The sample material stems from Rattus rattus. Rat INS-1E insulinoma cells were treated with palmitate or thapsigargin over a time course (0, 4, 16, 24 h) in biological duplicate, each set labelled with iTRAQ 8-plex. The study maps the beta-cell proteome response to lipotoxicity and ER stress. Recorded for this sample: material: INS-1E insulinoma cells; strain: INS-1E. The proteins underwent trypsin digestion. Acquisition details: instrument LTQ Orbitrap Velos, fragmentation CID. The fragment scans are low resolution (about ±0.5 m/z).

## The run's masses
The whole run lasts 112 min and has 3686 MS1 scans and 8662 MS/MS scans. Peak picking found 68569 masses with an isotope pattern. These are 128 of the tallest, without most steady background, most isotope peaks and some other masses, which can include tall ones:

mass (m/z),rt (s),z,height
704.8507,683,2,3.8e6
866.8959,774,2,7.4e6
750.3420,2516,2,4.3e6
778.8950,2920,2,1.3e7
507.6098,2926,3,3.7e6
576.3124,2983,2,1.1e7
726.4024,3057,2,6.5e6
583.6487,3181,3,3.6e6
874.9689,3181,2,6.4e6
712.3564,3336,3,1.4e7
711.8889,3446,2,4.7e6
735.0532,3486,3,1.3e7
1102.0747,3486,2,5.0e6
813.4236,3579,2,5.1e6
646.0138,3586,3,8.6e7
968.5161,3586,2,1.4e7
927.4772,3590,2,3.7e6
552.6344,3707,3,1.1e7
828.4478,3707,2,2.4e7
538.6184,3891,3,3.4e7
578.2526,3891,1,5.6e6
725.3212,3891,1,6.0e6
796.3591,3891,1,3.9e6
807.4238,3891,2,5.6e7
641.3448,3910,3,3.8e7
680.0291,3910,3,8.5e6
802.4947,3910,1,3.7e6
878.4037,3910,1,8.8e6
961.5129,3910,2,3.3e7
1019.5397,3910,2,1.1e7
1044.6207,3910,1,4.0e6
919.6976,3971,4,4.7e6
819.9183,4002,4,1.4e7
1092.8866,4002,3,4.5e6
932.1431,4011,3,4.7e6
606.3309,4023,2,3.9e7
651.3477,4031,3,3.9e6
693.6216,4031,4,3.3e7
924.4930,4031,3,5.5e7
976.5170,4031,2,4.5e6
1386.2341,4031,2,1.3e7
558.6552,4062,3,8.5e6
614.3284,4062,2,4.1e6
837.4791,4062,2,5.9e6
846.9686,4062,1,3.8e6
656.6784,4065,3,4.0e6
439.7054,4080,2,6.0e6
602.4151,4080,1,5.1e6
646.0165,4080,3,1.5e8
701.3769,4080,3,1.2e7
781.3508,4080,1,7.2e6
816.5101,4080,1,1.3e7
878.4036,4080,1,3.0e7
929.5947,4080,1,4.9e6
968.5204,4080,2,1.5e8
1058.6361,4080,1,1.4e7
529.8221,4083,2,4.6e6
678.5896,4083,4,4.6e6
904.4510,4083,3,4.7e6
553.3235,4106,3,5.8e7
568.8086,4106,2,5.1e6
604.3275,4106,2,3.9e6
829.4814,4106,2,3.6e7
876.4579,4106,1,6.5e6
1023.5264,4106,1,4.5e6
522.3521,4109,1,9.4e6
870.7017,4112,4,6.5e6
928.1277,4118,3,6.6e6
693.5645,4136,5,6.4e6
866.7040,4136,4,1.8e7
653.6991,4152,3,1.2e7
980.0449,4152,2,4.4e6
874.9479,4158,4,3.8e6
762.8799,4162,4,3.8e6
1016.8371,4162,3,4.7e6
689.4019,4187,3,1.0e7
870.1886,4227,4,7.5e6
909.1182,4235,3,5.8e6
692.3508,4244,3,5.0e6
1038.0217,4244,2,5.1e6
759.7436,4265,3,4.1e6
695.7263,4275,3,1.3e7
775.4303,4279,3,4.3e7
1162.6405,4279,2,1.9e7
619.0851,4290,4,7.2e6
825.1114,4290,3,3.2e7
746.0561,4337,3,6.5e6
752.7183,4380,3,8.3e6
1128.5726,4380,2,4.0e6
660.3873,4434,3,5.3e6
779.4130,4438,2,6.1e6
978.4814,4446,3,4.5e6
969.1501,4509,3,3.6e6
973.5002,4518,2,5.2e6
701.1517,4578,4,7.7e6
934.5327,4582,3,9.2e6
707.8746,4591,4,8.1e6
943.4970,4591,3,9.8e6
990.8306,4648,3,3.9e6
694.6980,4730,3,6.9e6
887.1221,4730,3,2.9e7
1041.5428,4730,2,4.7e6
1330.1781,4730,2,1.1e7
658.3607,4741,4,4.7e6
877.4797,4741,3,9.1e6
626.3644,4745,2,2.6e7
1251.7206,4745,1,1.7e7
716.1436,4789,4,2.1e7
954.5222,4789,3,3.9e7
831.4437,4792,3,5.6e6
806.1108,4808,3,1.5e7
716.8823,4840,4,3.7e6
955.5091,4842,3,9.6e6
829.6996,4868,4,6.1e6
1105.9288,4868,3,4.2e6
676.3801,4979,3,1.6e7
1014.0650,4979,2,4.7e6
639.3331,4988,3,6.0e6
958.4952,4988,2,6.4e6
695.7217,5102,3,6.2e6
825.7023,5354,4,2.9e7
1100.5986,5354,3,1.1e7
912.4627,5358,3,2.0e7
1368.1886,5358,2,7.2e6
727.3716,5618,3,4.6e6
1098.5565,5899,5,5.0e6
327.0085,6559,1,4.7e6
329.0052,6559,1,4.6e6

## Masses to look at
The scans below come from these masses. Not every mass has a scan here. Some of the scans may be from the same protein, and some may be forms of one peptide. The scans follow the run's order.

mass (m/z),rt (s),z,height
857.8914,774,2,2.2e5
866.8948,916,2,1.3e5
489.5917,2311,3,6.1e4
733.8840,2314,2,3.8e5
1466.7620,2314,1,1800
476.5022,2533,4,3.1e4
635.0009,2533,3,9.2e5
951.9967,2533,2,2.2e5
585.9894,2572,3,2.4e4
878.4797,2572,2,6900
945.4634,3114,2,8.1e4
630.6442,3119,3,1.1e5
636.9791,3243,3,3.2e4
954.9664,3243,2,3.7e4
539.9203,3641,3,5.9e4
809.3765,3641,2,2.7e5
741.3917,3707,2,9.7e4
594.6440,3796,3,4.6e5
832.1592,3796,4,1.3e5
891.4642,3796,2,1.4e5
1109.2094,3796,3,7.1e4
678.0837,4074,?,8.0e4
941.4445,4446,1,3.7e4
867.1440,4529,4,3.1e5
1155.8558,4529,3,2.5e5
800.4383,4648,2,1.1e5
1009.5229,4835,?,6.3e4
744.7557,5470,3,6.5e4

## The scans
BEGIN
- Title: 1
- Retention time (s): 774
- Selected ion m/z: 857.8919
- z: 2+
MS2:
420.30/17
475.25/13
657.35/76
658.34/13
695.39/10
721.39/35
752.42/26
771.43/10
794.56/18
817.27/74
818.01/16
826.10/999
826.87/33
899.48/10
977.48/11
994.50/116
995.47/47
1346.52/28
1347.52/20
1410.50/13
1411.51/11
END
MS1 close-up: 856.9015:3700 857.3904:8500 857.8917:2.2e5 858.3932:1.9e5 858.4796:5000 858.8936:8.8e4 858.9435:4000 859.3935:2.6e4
Ranking: {"(itraq8)-DGM(ox)D(-h2o)NQGGYGSVGR": "30%", "(itraq8)-D(-h2o)GM(ox)DNQGGYGSVGR": "5%", "something else": "65%"}
Protein: Heterogeneous nuclear ribonucleoprotein H3 (Hnrnph3, D4ABK7, Rattus norvegicus), if the peptide is right
Annotation (top candidate): 420.30 -> b1, 475.25 -> y5, 721.39 -> b4, 752.42 -> y8, 817.27 -> b5-18, 977.48 -> y10-17, 994.50 -> y10, 995.47 -> y10 iso1

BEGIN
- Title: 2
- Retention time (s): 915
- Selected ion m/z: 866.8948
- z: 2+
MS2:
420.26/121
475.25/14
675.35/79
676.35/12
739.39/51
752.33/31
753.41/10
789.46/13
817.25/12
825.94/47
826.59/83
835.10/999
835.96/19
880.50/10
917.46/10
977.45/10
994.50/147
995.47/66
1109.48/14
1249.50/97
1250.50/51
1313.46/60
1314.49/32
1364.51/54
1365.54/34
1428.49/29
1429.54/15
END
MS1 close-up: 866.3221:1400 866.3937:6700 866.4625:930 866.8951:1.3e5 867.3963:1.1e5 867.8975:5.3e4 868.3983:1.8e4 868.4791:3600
Ranking: {"(itraq8)-DGM(ox)DNQGGYGSVGR": "90%"}
Protein: Heterogeneous nuclear ribonucleoprotein H3 (Hnrnph3, D4ABK7, Rattus norvegicus)
Annotation: 420.26 -> b1, 475.25 -> y5, 739.39 -> b4, 752.33 -> y8, 753.41 -> y8 iso1, 977.45 -> y10-17, 994.50 -> y10, 995.47 -> y10 iso1, 1313.46 -> y13, 1314.49 -> y13 iso1

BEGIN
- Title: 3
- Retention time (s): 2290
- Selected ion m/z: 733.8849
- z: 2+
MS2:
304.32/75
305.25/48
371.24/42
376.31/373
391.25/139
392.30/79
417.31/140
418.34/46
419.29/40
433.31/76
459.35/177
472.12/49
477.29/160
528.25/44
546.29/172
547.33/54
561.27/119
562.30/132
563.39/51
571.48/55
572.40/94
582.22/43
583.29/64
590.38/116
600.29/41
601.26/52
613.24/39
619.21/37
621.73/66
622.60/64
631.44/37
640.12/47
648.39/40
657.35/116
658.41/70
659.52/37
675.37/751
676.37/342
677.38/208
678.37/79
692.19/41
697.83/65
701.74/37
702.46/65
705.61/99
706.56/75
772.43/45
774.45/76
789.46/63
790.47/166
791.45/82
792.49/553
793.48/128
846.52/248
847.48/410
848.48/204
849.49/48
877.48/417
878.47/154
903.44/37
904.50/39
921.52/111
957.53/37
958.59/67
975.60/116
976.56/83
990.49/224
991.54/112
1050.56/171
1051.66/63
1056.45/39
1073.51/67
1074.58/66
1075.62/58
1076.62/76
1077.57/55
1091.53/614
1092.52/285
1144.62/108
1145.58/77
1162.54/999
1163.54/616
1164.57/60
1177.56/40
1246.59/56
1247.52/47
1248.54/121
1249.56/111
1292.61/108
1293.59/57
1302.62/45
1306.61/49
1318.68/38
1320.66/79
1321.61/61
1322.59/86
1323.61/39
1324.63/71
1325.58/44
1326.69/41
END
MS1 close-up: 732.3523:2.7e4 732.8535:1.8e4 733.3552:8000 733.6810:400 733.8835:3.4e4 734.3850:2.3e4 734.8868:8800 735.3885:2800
Ranking: {"(itraq8)-ATISDEEIER": "99%"}
Protein: Charged multivesicular body protein 2B (Chmp2b, A0A8I6AB52, Rattus norvegicus)
Annotation: 304.32 -> y2, 376.31 -> b1, 417.31 -> y3, 418.34 -> y3 iso1, 459.35 -> b2-18, 477.29 -> b2, 546.29 -> y4, 547.33 -> y4 iso1, 562.30 -> a3, 572.40 -> b3-18, 590.38 -> b3, 657.35 -> y5-18, 675.37 -> y5, 676.37 -> y5 iso1, 772.43 -> y6-18, 774.45 -> b5-18, 790.47 -> y6, 791.45 -> y6 iso1, 792.49 -> b5, 793.48 -> b5 iso1, 877.48 -> y7, 878.47 -> y7 iso1, 903.44 -> b6-18, 921.52 -> b6, 990.49 -> y8, 991.54 -> y8 iso1, 1050.56 -> b7, 1051.66 -> b7 iso1, 1073.51 -> y9-18, 1091.53 -> y9, 1092.52 -> y9 iso1, 1292.61 -> b9, 1293.59 -> b9 iso1

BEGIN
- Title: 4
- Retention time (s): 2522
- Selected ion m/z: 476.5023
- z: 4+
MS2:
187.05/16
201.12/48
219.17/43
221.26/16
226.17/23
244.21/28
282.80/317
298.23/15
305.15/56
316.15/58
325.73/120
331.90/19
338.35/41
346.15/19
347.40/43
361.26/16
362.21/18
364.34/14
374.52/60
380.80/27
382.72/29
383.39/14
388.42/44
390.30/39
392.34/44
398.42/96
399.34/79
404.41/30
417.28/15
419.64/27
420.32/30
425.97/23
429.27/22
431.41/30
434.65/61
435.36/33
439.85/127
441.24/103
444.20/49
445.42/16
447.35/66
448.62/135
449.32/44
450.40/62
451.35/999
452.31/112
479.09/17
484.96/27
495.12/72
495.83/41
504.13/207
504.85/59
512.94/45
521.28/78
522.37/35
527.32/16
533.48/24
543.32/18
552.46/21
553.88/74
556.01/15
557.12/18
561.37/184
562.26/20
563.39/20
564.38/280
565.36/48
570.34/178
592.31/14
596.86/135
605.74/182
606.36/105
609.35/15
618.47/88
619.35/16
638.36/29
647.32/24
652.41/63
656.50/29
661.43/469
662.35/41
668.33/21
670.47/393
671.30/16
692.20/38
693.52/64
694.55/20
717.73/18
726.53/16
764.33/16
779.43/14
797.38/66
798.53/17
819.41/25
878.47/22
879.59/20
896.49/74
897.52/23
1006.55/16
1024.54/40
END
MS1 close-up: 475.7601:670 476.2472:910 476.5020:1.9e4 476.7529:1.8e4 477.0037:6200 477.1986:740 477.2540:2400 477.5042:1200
Ranking: {"(itraq8)-SEM(ox)EVQDAELK(itraq8)": "99%"}
Protein: Proliferation-associated protein 2G4 (Pa2g4, Q6AYD3, Rattus norvegicus)
Annotation: 282.80 -> y2^2, 392.34 -> b1, 439.85 -> b5-18^2, 448.62 -> b5^2, 451.35 -> y1, 452.31 -> y1 iso1, 521.28 -> b2, 522.37 -> b2 iso1, 553.88 -> y7^2, 561.37 -> b7-18^2, 564.38 -> y2, 565.36 -> y2 iso1, 570.34 -> b7^2, 596.86 -> b8-18^2, 605.74 -> b8^2, 618.47 -> y8^2, 661.43 -> b9-18^2, 668.33 -> b3, 670.47 -> b9^2, 693.52 -> y3, 694.55 -> y3 iso1, 797.38 -> b4, 798.53 -> b4 iso1, 878.47 -> b5-18, 896.49 -> b5, 897.52 -> b5 iso1, 1024.54 -> b6

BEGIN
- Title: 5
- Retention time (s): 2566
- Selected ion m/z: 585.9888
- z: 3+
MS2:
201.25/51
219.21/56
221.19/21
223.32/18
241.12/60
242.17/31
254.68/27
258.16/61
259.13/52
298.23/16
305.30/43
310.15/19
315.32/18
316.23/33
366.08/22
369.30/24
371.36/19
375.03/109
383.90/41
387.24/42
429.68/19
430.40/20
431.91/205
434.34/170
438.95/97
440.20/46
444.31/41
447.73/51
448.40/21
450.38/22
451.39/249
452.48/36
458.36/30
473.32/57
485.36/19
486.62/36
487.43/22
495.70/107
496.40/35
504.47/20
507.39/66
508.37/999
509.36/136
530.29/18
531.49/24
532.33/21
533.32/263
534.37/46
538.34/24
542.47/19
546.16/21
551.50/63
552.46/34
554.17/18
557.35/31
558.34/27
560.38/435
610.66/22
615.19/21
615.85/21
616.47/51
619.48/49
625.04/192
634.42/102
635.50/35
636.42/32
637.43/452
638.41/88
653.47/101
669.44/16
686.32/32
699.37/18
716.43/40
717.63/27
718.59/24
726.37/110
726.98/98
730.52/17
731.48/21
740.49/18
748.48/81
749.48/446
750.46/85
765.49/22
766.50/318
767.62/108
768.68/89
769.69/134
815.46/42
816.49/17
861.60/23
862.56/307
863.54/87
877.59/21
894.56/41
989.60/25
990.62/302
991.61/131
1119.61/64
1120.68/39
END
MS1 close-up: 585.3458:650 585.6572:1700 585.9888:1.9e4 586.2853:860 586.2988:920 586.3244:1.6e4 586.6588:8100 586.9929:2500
Ranking: {"(itraq8)-EVTDLQEEGK(itraq8)": "99%"}
Protein: Parvin, beta (Predicted) (Parvb_predicted, A6HTB6, Rattus norvegicus)
Annotation: 431.91 -> b5^2, 434.34 -> b1, 438.95 -> y5-18^2, 451.39 -> y1, 452.48 -> y1 iso1, 508.37 -> y2, 509.36 -> y2 iso1, 533.32 -> b2, 534.37 -> b2 iso1, 560.38 -> b7^2, 619.48 -> y3-18, 625.04 -> b8^2, 634.42 -> b3, 635.50 -> b3 iso1, 637.43 -> y3, 638.41 -> y3 iso1, 731.48 -> b4-18, 748.48 -> y4-18, 749.48 -> b4, 750.46 -> b4 iso1, 766.50 -> y4, 767.62 -> y4 iso1, 862.56 -> b5, 863.54 -> b5 iso1, 894.56 -> y5, 990.62 -> b6, 991.61 -> b6 iso1, 1119.61 -> b7, 1120.68 -> b7 iso1

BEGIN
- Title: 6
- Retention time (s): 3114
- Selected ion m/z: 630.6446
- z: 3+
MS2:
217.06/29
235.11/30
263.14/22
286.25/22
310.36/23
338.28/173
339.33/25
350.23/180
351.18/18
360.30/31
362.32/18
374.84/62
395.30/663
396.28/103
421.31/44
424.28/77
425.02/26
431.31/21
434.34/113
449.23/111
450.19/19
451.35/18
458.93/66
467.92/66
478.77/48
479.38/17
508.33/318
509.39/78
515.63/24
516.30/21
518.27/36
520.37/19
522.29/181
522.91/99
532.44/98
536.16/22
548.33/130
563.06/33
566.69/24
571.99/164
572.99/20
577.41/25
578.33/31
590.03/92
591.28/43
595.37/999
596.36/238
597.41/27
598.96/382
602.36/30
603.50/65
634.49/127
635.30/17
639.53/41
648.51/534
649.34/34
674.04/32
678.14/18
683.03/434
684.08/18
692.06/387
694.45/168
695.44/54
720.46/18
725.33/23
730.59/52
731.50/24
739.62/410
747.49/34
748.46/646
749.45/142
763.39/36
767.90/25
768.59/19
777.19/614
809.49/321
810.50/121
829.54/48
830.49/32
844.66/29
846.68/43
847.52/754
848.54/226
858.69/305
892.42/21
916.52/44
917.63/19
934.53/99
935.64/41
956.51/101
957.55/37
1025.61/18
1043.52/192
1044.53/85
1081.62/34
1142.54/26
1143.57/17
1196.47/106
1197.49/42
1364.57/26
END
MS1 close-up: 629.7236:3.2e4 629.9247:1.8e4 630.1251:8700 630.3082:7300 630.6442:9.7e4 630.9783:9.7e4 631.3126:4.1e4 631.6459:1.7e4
Ranking: {"(itraq8)-ENAEVSM(ox)DVSLGYR": "99%"}
Protein: Protein wntless homolog (Wls, Q6P689, Rattus norvegicus)
Annotation: 338.28 -> y2, 395.30 -> y3, 396.28 -> y3 iso1, 434.34 -> b1, 478.77 -> y8^2, 508.33 -> y4, 509.39 -> y4 iso1, 522.29 -> y9^2, 532.44 -> b7-18^2, 548.33 -> b2, 571.99 -> y10^2, 577.41 -> y5-18, 578.33 -> y5-17, 590.03 -> b8-18^2, 595.37 -> y5, 596.36 -> y5 iso1, 598.96 -> b8^2, 602.36 -> b3-17, 648.51 -> b9^2, 683.03 -> b10-18^2, 692.06 -> b10^2, 694.45 -> y6, 695.44 -> y6 iso1, 739.62 -> b11-18^2, 748.46 -> b4 or b11^2, 767.90 -> b12-18^2, 777.19 -> b12^2, 809.49 -> y7, 810.50 -> y7 iso1, 829.54 -> b5-18, 847.52 -> b5, 848.54 -> b5 iso1, 858.69 -> b13^2, 916.52 -> b6-18, 917.63 -> b6-18 iso1, 934.53 -> b6, 935.64 -> b6 iso1, 956.51 -> y8, 957.55 -> y8 iso1, 1043.52 -> y9, 1044.53 -> y9 iso1, 1081.62 -> b7, 1142.54 -> y10, 1143.57 -> y10 iso1, 1196.47 -> b8, 1197.49 -> b8 iso1

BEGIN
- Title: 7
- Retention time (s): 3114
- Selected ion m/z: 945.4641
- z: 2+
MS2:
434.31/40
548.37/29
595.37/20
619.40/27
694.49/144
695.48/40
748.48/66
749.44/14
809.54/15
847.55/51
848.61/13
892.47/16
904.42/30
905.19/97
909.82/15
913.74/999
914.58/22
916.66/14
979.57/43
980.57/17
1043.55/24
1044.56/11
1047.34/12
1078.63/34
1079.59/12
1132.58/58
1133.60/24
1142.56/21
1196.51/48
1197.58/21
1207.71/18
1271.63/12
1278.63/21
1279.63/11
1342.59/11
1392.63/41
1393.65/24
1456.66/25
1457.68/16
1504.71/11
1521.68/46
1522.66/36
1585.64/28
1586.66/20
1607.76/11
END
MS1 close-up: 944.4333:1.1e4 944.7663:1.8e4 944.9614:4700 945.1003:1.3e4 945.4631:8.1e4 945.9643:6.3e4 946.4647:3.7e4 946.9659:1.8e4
Same neutral mass as scan 6, at another charge and at about the same time. Recurring here: scan 6's b1, b2, b5, b8, y5, y6, y9 and y10.
Ranking: {"(itraq8)-ENAEVSM(ox)DVSLGYR": "99%"}
Protein: Protein wntless homolog (Wls, Q6P689, Rattus norvegicus)
Annotation: 434.31 -> b1, 548.37 -> b2, 595.37 -> y5, 619.40 -> b3, 694.49 -> y6, 695.48 -> y6 iso1, 748.48 -> b4, 749.44 -> b4 iso1, 847.55 -> b5, 848.61 -> b5 iso1, 1043.55 -> y9, 1044.56 -> y9 iso1, 1142.56 -> y10, 1196.51 -> b8, 1197.58 -> b8 iso1, 1278.63 -> b9-17, 1279.63 -> b9-17 iso1, 1456.66 -> y13, 1457.68 -> y13 iso1

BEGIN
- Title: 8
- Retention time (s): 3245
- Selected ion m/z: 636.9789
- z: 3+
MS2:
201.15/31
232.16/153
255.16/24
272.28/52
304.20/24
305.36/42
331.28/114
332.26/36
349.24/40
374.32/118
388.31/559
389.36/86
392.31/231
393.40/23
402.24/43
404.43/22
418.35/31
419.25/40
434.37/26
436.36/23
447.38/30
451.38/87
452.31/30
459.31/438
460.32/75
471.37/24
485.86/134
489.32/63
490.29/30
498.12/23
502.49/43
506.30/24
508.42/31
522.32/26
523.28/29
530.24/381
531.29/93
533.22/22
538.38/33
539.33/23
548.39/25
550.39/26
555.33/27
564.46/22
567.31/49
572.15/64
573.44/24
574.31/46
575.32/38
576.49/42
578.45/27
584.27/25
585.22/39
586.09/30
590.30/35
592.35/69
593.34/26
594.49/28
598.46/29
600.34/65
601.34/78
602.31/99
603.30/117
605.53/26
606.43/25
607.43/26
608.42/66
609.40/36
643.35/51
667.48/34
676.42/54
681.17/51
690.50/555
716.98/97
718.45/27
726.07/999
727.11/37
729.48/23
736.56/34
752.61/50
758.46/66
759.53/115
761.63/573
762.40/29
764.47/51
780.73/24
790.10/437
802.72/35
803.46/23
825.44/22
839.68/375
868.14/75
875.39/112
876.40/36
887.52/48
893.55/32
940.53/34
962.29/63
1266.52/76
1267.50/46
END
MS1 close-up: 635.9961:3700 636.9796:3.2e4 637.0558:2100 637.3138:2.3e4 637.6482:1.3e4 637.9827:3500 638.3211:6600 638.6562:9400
Ranking: {"(itraq8)-SPM(ox)QEEEDLAAGVGR": "99%"}
Protein: Ubiquitin carboxyl-terminal hydrolase BAP1 (Bap1, D3ZHS6, Rattus norvegicus)
Annotation: 232.16 -> y2, 331.28 -> y3, 388.31 -> y4, 389.36 -> y4 iso1, 392.31 -> b1, 393.40 -> b1 iso1, 459.31 -> y5, 460.32 -> y5 iso1, 471.37 -> b2-18, 489.32 -> b2, 530.24 -> y6, 531.29 -> y6 iso1, 573.44 -> y11^2, 608.42 -> a3, 643.35 -> y7, 690.50 -> b9^2, 716.98 -> b10-18^2, 726.07 -> b10^2, 758.46 -> y8, 759.53 -> y14^2, 761.63 -> b11^2, 764.47 -> b4, 790.10 -> b12^2, 839.68 -> b13^2, 875.39 -> b5-18, 887.52 -> y9, 893.55 -> b5, 1266.52 -> b8, 1267.50 -> b8 iso1

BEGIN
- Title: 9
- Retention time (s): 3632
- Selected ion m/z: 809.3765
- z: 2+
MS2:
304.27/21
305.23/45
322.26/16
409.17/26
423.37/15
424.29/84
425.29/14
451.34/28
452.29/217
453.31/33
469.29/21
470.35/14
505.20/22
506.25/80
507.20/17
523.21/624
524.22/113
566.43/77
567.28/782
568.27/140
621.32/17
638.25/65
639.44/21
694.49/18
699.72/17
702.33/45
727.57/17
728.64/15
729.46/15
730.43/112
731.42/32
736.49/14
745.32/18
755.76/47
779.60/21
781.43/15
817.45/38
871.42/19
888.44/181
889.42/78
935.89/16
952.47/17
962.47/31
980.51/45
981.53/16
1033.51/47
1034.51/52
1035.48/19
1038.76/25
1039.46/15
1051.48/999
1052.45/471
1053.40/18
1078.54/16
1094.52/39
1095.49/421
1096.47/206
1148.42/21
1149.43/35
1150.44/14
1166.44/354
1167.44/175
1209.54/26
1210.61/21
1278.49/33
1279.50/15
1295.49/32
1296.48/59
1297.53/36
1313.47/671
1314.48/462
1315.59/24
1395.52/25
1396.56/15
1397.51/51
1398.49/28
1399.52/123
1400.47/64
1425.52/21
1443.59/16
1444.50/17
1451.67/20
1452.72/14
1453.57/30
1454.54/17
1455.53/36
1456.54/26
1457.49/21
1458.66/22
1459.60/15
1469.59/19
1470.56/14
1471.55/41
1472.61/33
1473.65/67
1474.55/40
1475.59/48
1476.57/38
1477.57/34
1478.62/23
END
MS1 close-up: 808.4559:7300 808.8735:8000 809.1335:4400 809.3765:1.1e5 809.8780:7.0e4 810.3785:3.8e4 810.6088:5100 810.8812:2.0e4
Ranking: {"(itraq8)-FDYSYDNSFR": "99%"}
Protein: Teneurin transmembrane protein 3 (Tenm3, A0ABK0M886, Rattus norvegicus)
Annotation: 305.23 -> y2-17, 409.17 -> y3, 424.29 -> a1, 452.29 -> b1, 453.31 -> b1 iso1, 505.20 -> y4-18, 506.25 -> y4-17, 507.20 -> y4-17 iso1, 523.21 -> y4, 524.22 -> y4 iso1, 567.28 -> b2, 568.27 -> b2 iso1, 638.25 -> y5, 639.44 -> y5 iso1, 702.33 -> a3, 730.43 -> b3, 731.42 -> b3 iso1, 817.45 -> b4, 888.44 -> y7, 889.42 -> y7 iso1, 962.47 -> b5-18, 980.51 -> b5, 981.53 -> b5 iso1, 1033.51 -> y8-18, 1051.48 -> y8, 1052.45 -> y8 iso1, 1095.49 -> b6, 1096.47 -> b6 iso1, 1148.42 -> y9-18, 1149.43 -> y9-17, 1150.44 -> y9-17 iso1, 1166.44 -> y9, 1167.44 -> y9 iso1, 1209.54 -> b7, 1210.61 -> b7 iso1, 1278.49 -> b8-18, 1296.48 -> b8, 1297.53 -> b8 iso1, 1425.52 -> b9-18, 1443.59 -> b9, 1444.50 -> b9 iso1

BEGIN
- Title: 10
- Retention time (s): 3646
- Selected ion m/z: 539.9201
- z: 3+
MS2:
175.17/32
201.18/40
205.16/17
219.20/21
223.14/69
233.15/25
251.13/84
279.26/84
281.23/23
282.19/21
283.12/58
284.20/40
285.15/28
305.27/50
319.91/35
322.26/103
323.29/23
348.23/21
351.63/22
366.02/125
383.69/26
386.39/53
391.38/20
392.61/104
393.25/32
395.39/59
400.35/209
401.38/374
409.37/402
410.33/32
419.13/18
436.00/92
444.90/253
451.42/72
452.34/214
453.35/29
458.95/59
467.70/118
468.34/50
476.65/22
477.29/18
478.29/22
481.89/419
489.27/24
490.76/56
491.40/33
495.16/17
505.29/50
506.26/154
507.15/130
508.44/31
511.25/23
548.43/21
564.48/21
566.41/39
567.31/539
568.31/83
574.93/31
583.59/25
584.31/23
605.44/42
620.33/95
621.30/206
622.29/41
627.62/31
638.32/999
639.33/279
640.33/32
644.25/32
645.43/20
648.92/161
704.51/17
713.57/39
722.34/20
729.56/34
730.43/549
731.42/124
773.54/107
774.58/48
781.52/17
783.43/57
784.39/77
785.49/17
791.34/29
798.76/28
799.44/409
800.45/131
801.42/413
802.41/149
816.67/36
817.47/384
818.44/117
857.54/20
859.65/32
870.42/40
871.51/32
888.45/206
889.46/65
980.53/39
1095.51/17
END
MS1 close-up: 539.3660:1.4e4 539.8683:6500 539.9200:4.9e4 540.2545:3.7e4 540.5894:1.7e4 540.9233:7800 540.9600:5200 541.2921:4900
The same neutral mass as scan 9, at another charge and at about the same time. The peaks in common include that scan's b2, b3, b4, b5, b6, y3, y5 and y7.
Ranking: {"(itraq8)-FDYSYDNSFR": "99%"}
Protein: Teneurin transmembrane protein 3 (Tenm3, A0ABK0M886, Rattus norvegicus)
Annotation: 175.17 -> y1, 322.26 -> y2, 401.38 -> y6^2, 409.37 -> y3, 410.33 -> y3 iso1, 444.90 -> y7^2, 452.34 -> b1, 453.35 -> b1 iso1, 481.89 -> b5-18^2, 490.76 -> b5^2, 505.29 -> y4-18, 506.26 -> y4-17, 567.31 -> b2, 568.31 -> b2 iso1, 620.33 -> y5-18, 621.30 -> y5-17, 622.29 -> y5-17 iso1, 638.32 -> y5, 639.33 -> y5 iso1, 648.92 -> b8^2, 730.43 -> b3, 731.42 -> b3 iso1, 799.44 -> b4-18, 800.45 -> b4-18 iso1, 801.42 -> y6, 802.41 -> y6 iso1, 817.47 -> b4, 818.44 -> b4 iso1, 888.45 -> y7, 889.46 -> y7 iso1, 980.53 -> b5, 1095.51 -> b6

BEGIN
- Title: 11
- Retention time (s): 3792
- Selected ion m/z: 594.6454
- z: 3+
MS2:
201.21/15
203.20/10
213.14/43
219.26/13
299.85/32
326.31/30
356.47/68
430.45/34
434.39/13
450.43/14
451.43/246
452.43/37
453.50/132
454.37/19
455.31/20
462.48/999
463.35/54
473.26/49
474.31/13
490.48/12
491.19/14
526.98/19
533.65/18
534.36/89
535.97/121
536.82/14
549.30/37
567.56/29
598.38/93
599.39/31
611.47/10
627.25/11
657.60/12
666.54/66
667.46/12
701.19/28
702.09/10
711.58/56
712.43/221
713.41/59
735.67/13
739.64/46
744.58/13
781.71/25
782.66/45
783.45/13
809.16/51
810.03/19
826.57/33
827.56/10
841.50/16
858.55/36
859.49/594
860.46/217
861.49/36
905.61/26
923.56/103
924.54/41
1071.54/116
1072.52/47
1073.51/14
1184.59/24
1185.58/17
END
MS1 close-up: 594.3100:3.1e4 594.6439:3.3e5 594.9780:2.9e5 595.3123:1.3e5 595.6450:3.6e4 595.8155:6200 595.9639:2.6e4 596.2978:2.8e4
Ranking: {"(itraq8)-EDYFPDLM(ox)K(itraq8)": "99%"}
Protein: Actin-histidine N-methyltransferase (Setd3, G3V6U9, Rattus norvegicus)
Annotation: 299.85 -> y2^2, 356.47 -> y3^2, 430.45 -> b4^2, 451.43 -> y1, 452.43 -> y1 iso1, 453.50 -> y5-18^2, 462.48 -> y5^2, 535.97 -> y6^2, 549.30 -> b2, 598.38 -> y2, 599.39 -> y2 iso1, 711.58 -> y3, 712.43 -> b3, 713.41 -> b3 iso1, 826.57 -> y4, 827.56 -> y4 iso1, 859.49 -> b4, 860.46 -> b4 iso1, 905.61 -> y5-18, 923.56 -> y5, 924.54 -> y5 iso1, 1071.54 -> b6, 1072.52 -> b6 iso1, 1184.59 -> b7, 1185.58 -> b7 iso1

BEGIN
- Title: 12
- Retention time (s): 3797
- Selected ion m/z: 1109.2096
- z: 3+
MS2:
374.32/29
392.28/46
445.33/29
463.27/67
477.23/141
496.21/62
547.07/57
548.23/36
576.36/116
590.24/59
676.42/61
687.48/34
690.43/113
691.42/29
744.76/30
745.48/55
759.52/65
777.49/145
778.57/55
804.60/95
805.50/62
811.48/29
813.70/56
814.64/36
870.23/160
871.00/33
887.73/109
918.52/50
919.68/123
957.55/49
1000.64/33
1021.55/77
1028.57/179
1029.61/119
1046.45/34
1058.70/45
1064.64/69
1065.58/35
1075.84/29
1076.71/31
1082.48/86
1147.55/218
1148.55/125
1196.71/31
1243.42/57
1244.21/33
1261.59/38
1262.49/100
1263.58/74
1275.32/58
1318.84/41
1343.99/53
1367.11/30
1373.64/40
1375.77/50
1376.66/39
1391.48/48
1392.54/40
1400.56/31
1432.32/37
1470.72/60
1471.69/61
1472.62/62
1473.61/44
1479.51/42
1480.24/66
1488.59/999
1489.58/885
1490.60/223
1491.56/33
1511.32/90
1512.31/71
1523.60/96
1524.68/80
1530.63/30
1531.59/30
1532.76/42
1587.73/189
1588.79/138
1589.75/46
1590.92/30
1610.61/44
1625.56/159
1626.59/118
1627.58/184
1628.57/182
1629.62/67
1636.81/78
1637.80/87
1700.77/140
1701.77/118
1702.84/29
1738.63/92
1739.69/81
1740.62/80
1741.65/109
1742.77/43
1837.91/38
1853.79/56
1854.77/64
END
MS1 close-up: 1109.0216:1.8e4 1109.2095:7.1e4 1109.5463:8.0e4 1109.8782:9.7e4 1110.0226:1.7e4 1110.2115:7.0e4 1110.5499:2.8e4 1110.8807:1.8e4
Ranking: {"(itraq8)-SAINSPM(ox)APALVDIHPEDTQLEENEER": "99%"}
Protein: Parvin, beta (Predicted) (Parvb_predicted, A6HTB6, Rattus norvegicus)
Annotation: 392.28 -> b1, 463.27 -> b2, 576.36 -> b3, 676.42 -> y5, 690.43 -> b4, 691.42 -> b4 iso1, 777.49 -> b5, 778.57 -> b5 iso1, 870.23 -> y14^2, 919.68 -> b15^2, 1021.55 -> b7, 1046.45 -> y8, 1147.55 -> y9, 1148.55 -> y9 iso1, 1262.49 -> y10, 1263.58 -> y10 iso1, 1275.32 -> y22^2, 1318.84 -> y23^2, 1375.77 -> y24^2, 1391.48 -> y11, 1392.54 -> y11 iso1, 1432.32 -> y25^2, 1472.62 -> b12, 1473.61 -> b12 iso1, 1488.59 -> y12, 1489.58 -> y12 iso1, 1587.73 -> b13, 1588.79 -> b13 iso1, 1625.56 -> y13, 1626.59 -> y13 iso1, 1700.77 -> b14, 1701.77 -> b14 iso1, 1738.63 -> y14, 1739.69 -> y14 iso1, 1837.91 -> b15, 1853.79 -> y15, 1854.77 -> y15 iso1

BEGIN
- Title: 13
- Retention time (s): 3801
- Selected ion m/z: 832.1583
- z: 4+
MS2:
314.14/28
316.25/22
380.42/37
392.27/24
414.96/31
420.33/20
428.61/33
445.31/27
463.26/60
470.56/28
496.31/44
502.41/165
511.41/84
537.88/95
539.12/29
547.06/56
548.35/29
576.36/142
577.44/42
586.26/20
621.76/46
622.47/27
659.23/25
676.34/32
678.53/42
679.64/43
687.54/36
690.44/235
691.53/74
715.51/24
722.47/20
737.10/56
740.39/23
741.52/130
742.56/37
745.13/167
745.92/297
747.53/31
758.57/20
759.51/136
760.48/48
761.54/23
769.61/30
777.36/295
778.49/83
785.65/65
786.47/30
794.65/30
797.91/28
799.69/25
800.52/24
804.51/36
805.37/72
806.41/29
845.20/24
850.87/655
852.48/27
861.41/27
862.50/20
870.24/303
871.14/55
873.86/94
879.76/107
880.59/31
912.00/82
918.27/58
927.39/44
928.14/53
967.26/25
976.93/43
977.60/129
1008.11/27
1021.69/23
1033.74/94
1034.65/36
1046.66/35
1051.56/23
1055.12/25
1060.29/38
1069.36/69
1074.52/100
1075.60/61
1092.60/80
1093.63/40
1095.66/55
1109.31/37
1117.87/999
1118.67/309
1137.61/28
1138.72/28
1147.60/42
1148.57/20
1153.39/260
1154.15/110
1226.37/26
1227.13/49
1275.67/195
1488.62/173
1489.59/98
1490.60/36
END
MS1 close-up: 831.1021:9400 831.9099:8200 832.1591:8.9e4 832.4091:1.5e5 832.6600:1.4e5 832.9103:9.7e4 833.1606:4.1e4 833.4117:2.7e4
Same neutral mass as scan 12, in a different charge state and at about the same time. Shared peaks include that scan's b2, b3, b4, b5, y5, y9, y12 and y14^2.
Ranking: {"(itraq8)-SAINSPM(ox)APALVDIHPEDTQLEENEER": "99%"}
Protein: Parvin, beta (Predicted) (Parvb_predicted, A6HTB6, Rattus norvegicus)
Annotation: 392.27 -> b1, 463.26 -> b2, 511.41 -> b7^2, 548.35 -> a3, 576.36 -> b3, 577.44 -> b3 iso1, 676.34 -> y5, 690.44 -> b4, 691.53 -> b4 iso1, 745.13 -> y12^2, 759.51 -> b5-18, 777.36 -> b5, 778.49 -> b5 iso1, 805.37 -> y6, 806.41 -> y6 iso1, 850.87 -> b14^2, 870.24 -> y14^2, 879.76 -> y23^3, 927.39 -> y15^2, 976.93 -> y16^2, 1033.74 -> y17^2, 1074.52 -> b8-18, 1092.60 -> b8, 1093.63 -> b8 iso1, 1117.87 -> y19^2, 1147.60 -> y9, 1148.57 -> y9 iso1, 1153.39 -> y20^2, 1488.62 -> y12, 1489.59 -> y12 iso1

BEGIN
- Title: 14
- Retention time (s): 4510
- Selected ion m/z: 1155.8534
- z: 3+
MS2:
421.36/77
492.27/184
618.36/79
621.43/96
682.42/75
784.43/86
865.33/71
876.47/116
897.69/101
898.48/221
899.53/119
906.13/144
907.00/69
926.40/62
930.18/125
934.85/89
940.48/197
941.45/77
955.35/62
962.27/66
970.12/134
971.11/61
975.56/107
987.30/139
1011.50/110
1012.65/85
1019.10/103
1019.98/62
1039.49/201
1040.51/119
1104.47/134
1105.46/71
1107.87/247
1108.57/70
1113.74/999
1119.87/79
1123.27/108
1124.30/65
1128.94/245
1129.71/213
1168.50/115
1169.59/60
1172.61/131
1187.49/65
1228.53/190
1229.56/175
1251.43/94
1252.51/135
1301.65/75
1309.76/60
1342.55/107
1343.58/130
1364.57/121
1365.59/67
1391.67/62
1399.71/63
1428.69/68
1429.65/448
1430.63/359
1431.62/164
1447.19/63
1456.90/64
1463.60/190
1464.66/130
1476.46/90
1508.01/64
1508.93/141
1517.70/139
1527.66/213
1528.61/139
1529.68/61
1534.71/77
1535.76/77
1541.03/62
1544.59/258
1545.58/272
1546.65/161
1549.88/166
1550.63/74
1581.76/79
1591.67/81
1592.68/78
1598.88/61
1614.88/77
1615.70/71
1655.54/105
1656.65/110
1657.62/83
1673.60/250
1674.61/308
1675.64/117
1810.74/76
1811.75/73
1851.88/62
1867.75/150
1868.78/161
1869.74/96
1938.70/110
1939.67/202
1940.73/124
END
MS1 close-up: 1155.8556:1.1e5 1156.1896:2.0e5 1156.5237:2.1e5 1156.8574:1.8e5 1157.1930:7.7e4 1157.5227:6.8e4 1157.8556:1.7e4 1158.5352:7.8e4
Ranking: {"(itraq8)-M(ox)TEEEVEM(ox)LVAGHEDSNGC(cam)INYEAFVR": "99%"}
Protein: Myosin light polypeptide 6 (rCG_42490, A6KSE2, Rattus norvegicus)
Annotation: 421.36 -> y3, 492.27 -> y4, 621.43 -> y5, 682.42 -> b3, 784.43 -> y6, 898.48 -> y7, 899.53 -> y7 iso1, 906.13 -> y15^2, 934.85 -> y16^2, 940.48 -> b5, 941.45 -> b5 iso1, 970.12 -> y17^2, 1011.50 -> y8, 1012.65 -> y8 iso1, 1019.10 -> b15^2, 1039.49 -> b6, 1040.51 -> b6 iso1, 1168.50 -> b7, 1169.59 -> b7 iso1, 1228.53 -> y10, 1229.56 -> y10 iso1, 1342.55 -> y11, 1428.69 -> b9, 1429.65 -> y12, 1430.63 -> y12 iso1, 1527.66 -> b10, 1528.61 -> b10 iso1, 1544.59 -> y13, 1545.58 -> y13 iso1, 1673.60 -> y14, 1674.61 -> y14 iso1, 1810.74 -> y15, 1811.75 -> y15 iso1, 1867.75 -> y16, 1868.78 -> y16 iso1, 1938.70 -> y17

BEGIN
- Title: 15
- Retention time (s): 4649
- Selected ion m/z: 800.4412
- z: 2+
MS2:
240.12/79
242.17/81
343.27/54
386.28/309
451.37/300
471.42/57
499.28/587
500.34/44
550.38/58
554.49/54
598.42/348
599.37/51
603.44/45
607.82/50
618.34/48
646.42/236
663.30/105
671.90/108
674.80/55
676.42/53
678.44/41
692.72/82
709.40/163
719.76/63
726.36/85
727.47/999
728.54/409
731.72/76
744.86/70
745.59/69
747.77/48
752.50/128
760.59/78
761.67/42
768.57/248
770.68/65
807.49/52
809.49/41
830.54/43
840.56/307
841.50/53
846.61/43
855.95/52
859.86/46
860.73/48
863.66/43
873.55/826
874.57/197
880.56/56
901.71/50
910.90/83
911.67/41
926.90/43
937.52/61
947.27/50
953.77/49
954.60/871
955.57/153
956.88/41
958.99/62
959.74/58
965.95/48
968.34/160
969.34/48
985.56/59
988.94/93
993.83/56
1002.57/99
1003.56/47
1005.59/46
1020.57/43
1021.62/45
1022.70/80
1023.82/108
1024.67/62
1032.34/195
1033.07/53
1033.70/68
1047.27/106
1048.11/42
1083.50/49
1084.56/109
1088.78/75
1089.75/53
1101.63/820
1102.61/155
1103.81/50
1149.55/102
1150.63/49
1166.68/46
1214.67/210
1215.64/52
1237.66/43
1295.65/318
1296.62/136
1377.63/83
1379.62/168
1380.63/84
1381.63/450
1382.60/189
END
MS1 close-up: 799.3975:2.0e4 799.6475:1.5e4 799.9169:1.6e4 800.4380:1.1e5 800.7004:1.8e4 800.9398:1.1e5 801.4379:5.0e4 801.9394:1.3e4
Ranking: {"(itraq8)-GHM(ox)VEQFK(itraq8)": "99%"}
Protein: Interferon regulatory factor 5 (Irf5, A0A8A1UJ87, Rattus norvegicus)
Annotation: 451.37 -> y1, 471.42 -> a2, 499.28 -> b2, 500.34 -> b2 iso1, 598.42 -> y2, 599.37 -> y2 iso1, 618.34 -> a3, 646.42 -> b3, 709.40 -> y3-17, 726.36 -> y3, 727.47 -> b4-18, 728.54 -> b4-18 iso1, 937.52 -> y5-17, 954.60 -> y5, 955.57 -> y5 iso1, 985.56 -> b6-17, 1002.57 -> b6, 1003.56 -> b6 iso1, 1084.56 -> y6-17, 1101.63 -> y6, 1102.61 -> y6 iso1, 1149.55 -> b7, 1150.63 -> b7 iso1

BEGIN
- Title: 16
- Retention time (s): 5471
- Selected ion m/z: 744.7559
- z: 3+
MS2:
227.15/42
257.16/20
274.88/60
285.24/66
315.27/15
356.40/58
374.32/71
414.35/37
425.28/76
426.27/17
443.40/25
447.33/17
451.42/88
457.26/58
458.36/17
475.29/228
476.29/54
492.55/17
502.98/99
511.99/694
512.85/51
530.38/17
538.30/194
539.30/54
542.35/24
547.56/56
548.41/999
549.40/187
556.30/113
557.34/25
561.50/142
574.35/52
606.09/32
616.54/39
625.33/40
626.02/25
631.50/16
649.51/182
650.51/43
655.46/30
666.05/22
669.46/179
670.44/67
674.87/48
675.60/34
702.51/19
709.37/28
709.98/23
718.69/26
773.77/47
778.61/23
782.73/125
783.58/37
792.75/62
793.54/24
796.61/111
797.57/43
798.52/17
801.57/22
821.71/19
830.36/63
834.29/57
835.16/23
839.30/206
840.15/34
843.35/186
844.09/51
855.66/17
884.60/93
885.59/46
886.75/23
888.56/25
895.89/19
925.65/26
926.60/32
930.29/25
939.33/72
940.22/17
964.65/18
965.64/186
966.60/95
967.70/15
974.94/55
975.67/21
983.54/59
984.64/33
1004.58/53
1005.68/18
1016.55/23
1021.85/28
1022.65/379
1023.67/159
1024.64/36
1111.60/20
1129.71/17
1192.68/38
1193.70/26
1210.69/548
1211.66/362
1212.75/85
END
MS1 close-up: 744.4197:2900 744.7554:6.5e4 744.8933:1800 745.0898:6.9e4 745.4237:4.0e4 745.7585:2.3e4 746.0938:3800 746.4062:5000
Ranking: no reliable match

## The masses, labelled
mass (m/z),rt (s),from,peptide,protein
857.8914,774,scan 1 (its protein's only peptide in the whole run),(itraq8)-DGM(ox)D(-h2o)NQGGYGSVGR (only a guess),"Hnrnph3, if the peptide is right (rests on one peptide)"
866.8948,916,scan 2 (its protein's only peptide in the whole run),(itraq8)-DGM(ox)DNQGGYGSVGR,Hnrnph3 (rests on one peptide)
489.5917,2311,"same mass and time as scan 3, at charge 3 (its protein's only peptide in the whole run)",(itraq8)-ATISDEEIER,Chmp2b (rests on one peptide)
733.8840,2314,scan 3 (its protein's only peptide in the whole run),(itraq8)-ATISDEEIER,Chmp2b (rests on one peptide)
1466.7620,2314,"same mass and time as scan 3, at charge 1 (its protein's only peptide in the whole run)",(itraq8)-ATISDEEIER,Chmp2b (rests on one peptide)
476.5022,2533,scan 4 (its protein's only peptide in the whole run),(itraq8)-SEM(ox)EVQDAELK(itraq8),Pa2g4 (rests on one peptide)
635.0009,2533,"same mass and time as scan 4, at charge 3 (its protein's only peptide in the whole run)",(itraq8)-SEM(ox)EVQDAELK(itraq8),Pa2g4 (rests on one peptide)
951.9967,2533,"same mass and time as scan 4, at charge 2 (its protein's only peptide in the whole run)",(itraq8)-SEM(ox)EVQDAELK(itraq8),Pa2g4 (rests on one peptide)
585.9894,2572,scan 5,(itraq8)-EVTDLQEEGK(itraq8),"Parvin, beta (Predicted) (A6HTB6)"
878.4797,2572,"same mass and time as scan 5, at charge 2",(itraq8)-EVTDLQEEGK(itraq8),"Parvin, beta (Predicted) (A6HTB6)"
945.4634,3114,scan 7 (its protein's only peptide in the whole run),(itraq8)-ENAEVSM(ox)DVSLGYR,Wls (rests on one peptide)
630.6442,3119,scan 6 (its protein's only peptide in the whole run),(itraq8)-ENAEVSM(ox)DVSLGYR,Wls (rests on one peptide)
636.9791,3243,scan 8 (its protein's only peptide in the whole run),(itraq8)-SPM(ox)QEEEDLAAGVGR,Bap1 (rests on one peptide)
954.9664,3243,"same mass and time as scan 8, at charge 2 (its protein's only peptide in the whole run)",(itraq8)-SPM(ox)QEEEDLAAGVGR,Bap1 (rests on one peptide)
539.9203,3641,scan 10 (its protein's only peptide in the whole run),(itraq8)-FDYSYDNSFR,Tenm3 (rests on one peptide)
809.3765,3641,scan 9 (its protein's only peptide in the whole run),(itraq8)-FDYSYDNSFR,Tenm3 (rests on one peptide)
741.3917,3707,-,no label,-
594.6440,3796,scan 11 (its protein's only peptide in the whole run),(itraq8)-EDYFPDLM(ox)K(itraq8),Setd3 (rests on one peptide)
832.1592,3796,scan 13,(itraq8)-SAINSPM(ox)APALVDIHPEDTQLEENEER,"Parvin, beta (Predicted) (A6HTB6)"
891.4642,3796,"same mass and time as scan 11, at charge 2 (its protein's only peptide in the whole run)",(itraq8)-EDYFPDLM(ox)K(itraq8),Setd3 (rests on one peptide)
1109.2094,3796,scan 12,(itraq8)-SAINSPM(ox)APALVDIHPEDTQLEENEER,"Parvin, beta (Predicted) (A6HTB6)"
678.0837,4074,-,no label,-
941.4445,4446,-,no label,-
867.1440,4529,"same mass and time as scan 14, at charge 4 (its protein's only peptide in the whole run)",(itraq8)-M(ox)TEEEVEM(ox)LVAGHEDSNGC(cam)INYEAFVR,Myosin light polypeptide 6 (A6KSE2) (rests on one peptide)
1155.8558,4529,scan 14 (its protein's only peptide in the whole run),(itraq8)-M(ox)TEEEVEM(ox)LVAGHEDSNGC(cam)INYEAFVR,Myosin light polypeptide 6 (A6KSE2) (rests on one peptide)
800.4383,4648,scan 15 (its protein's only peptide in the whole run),(itraq8)-GHM(ox)VEQFK(itraq8),Irf5 (rests on one peptide)
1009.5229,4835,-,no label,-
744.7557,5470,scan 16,no label,-

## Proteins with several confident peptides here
- Scans 5, 12 and 13: 2 peptides of Parvin, beta (Predicted) (Parvb_predicted, A6HTB6, Rattus norvegicus). These scans cover residues 38-74 of its 209 residues.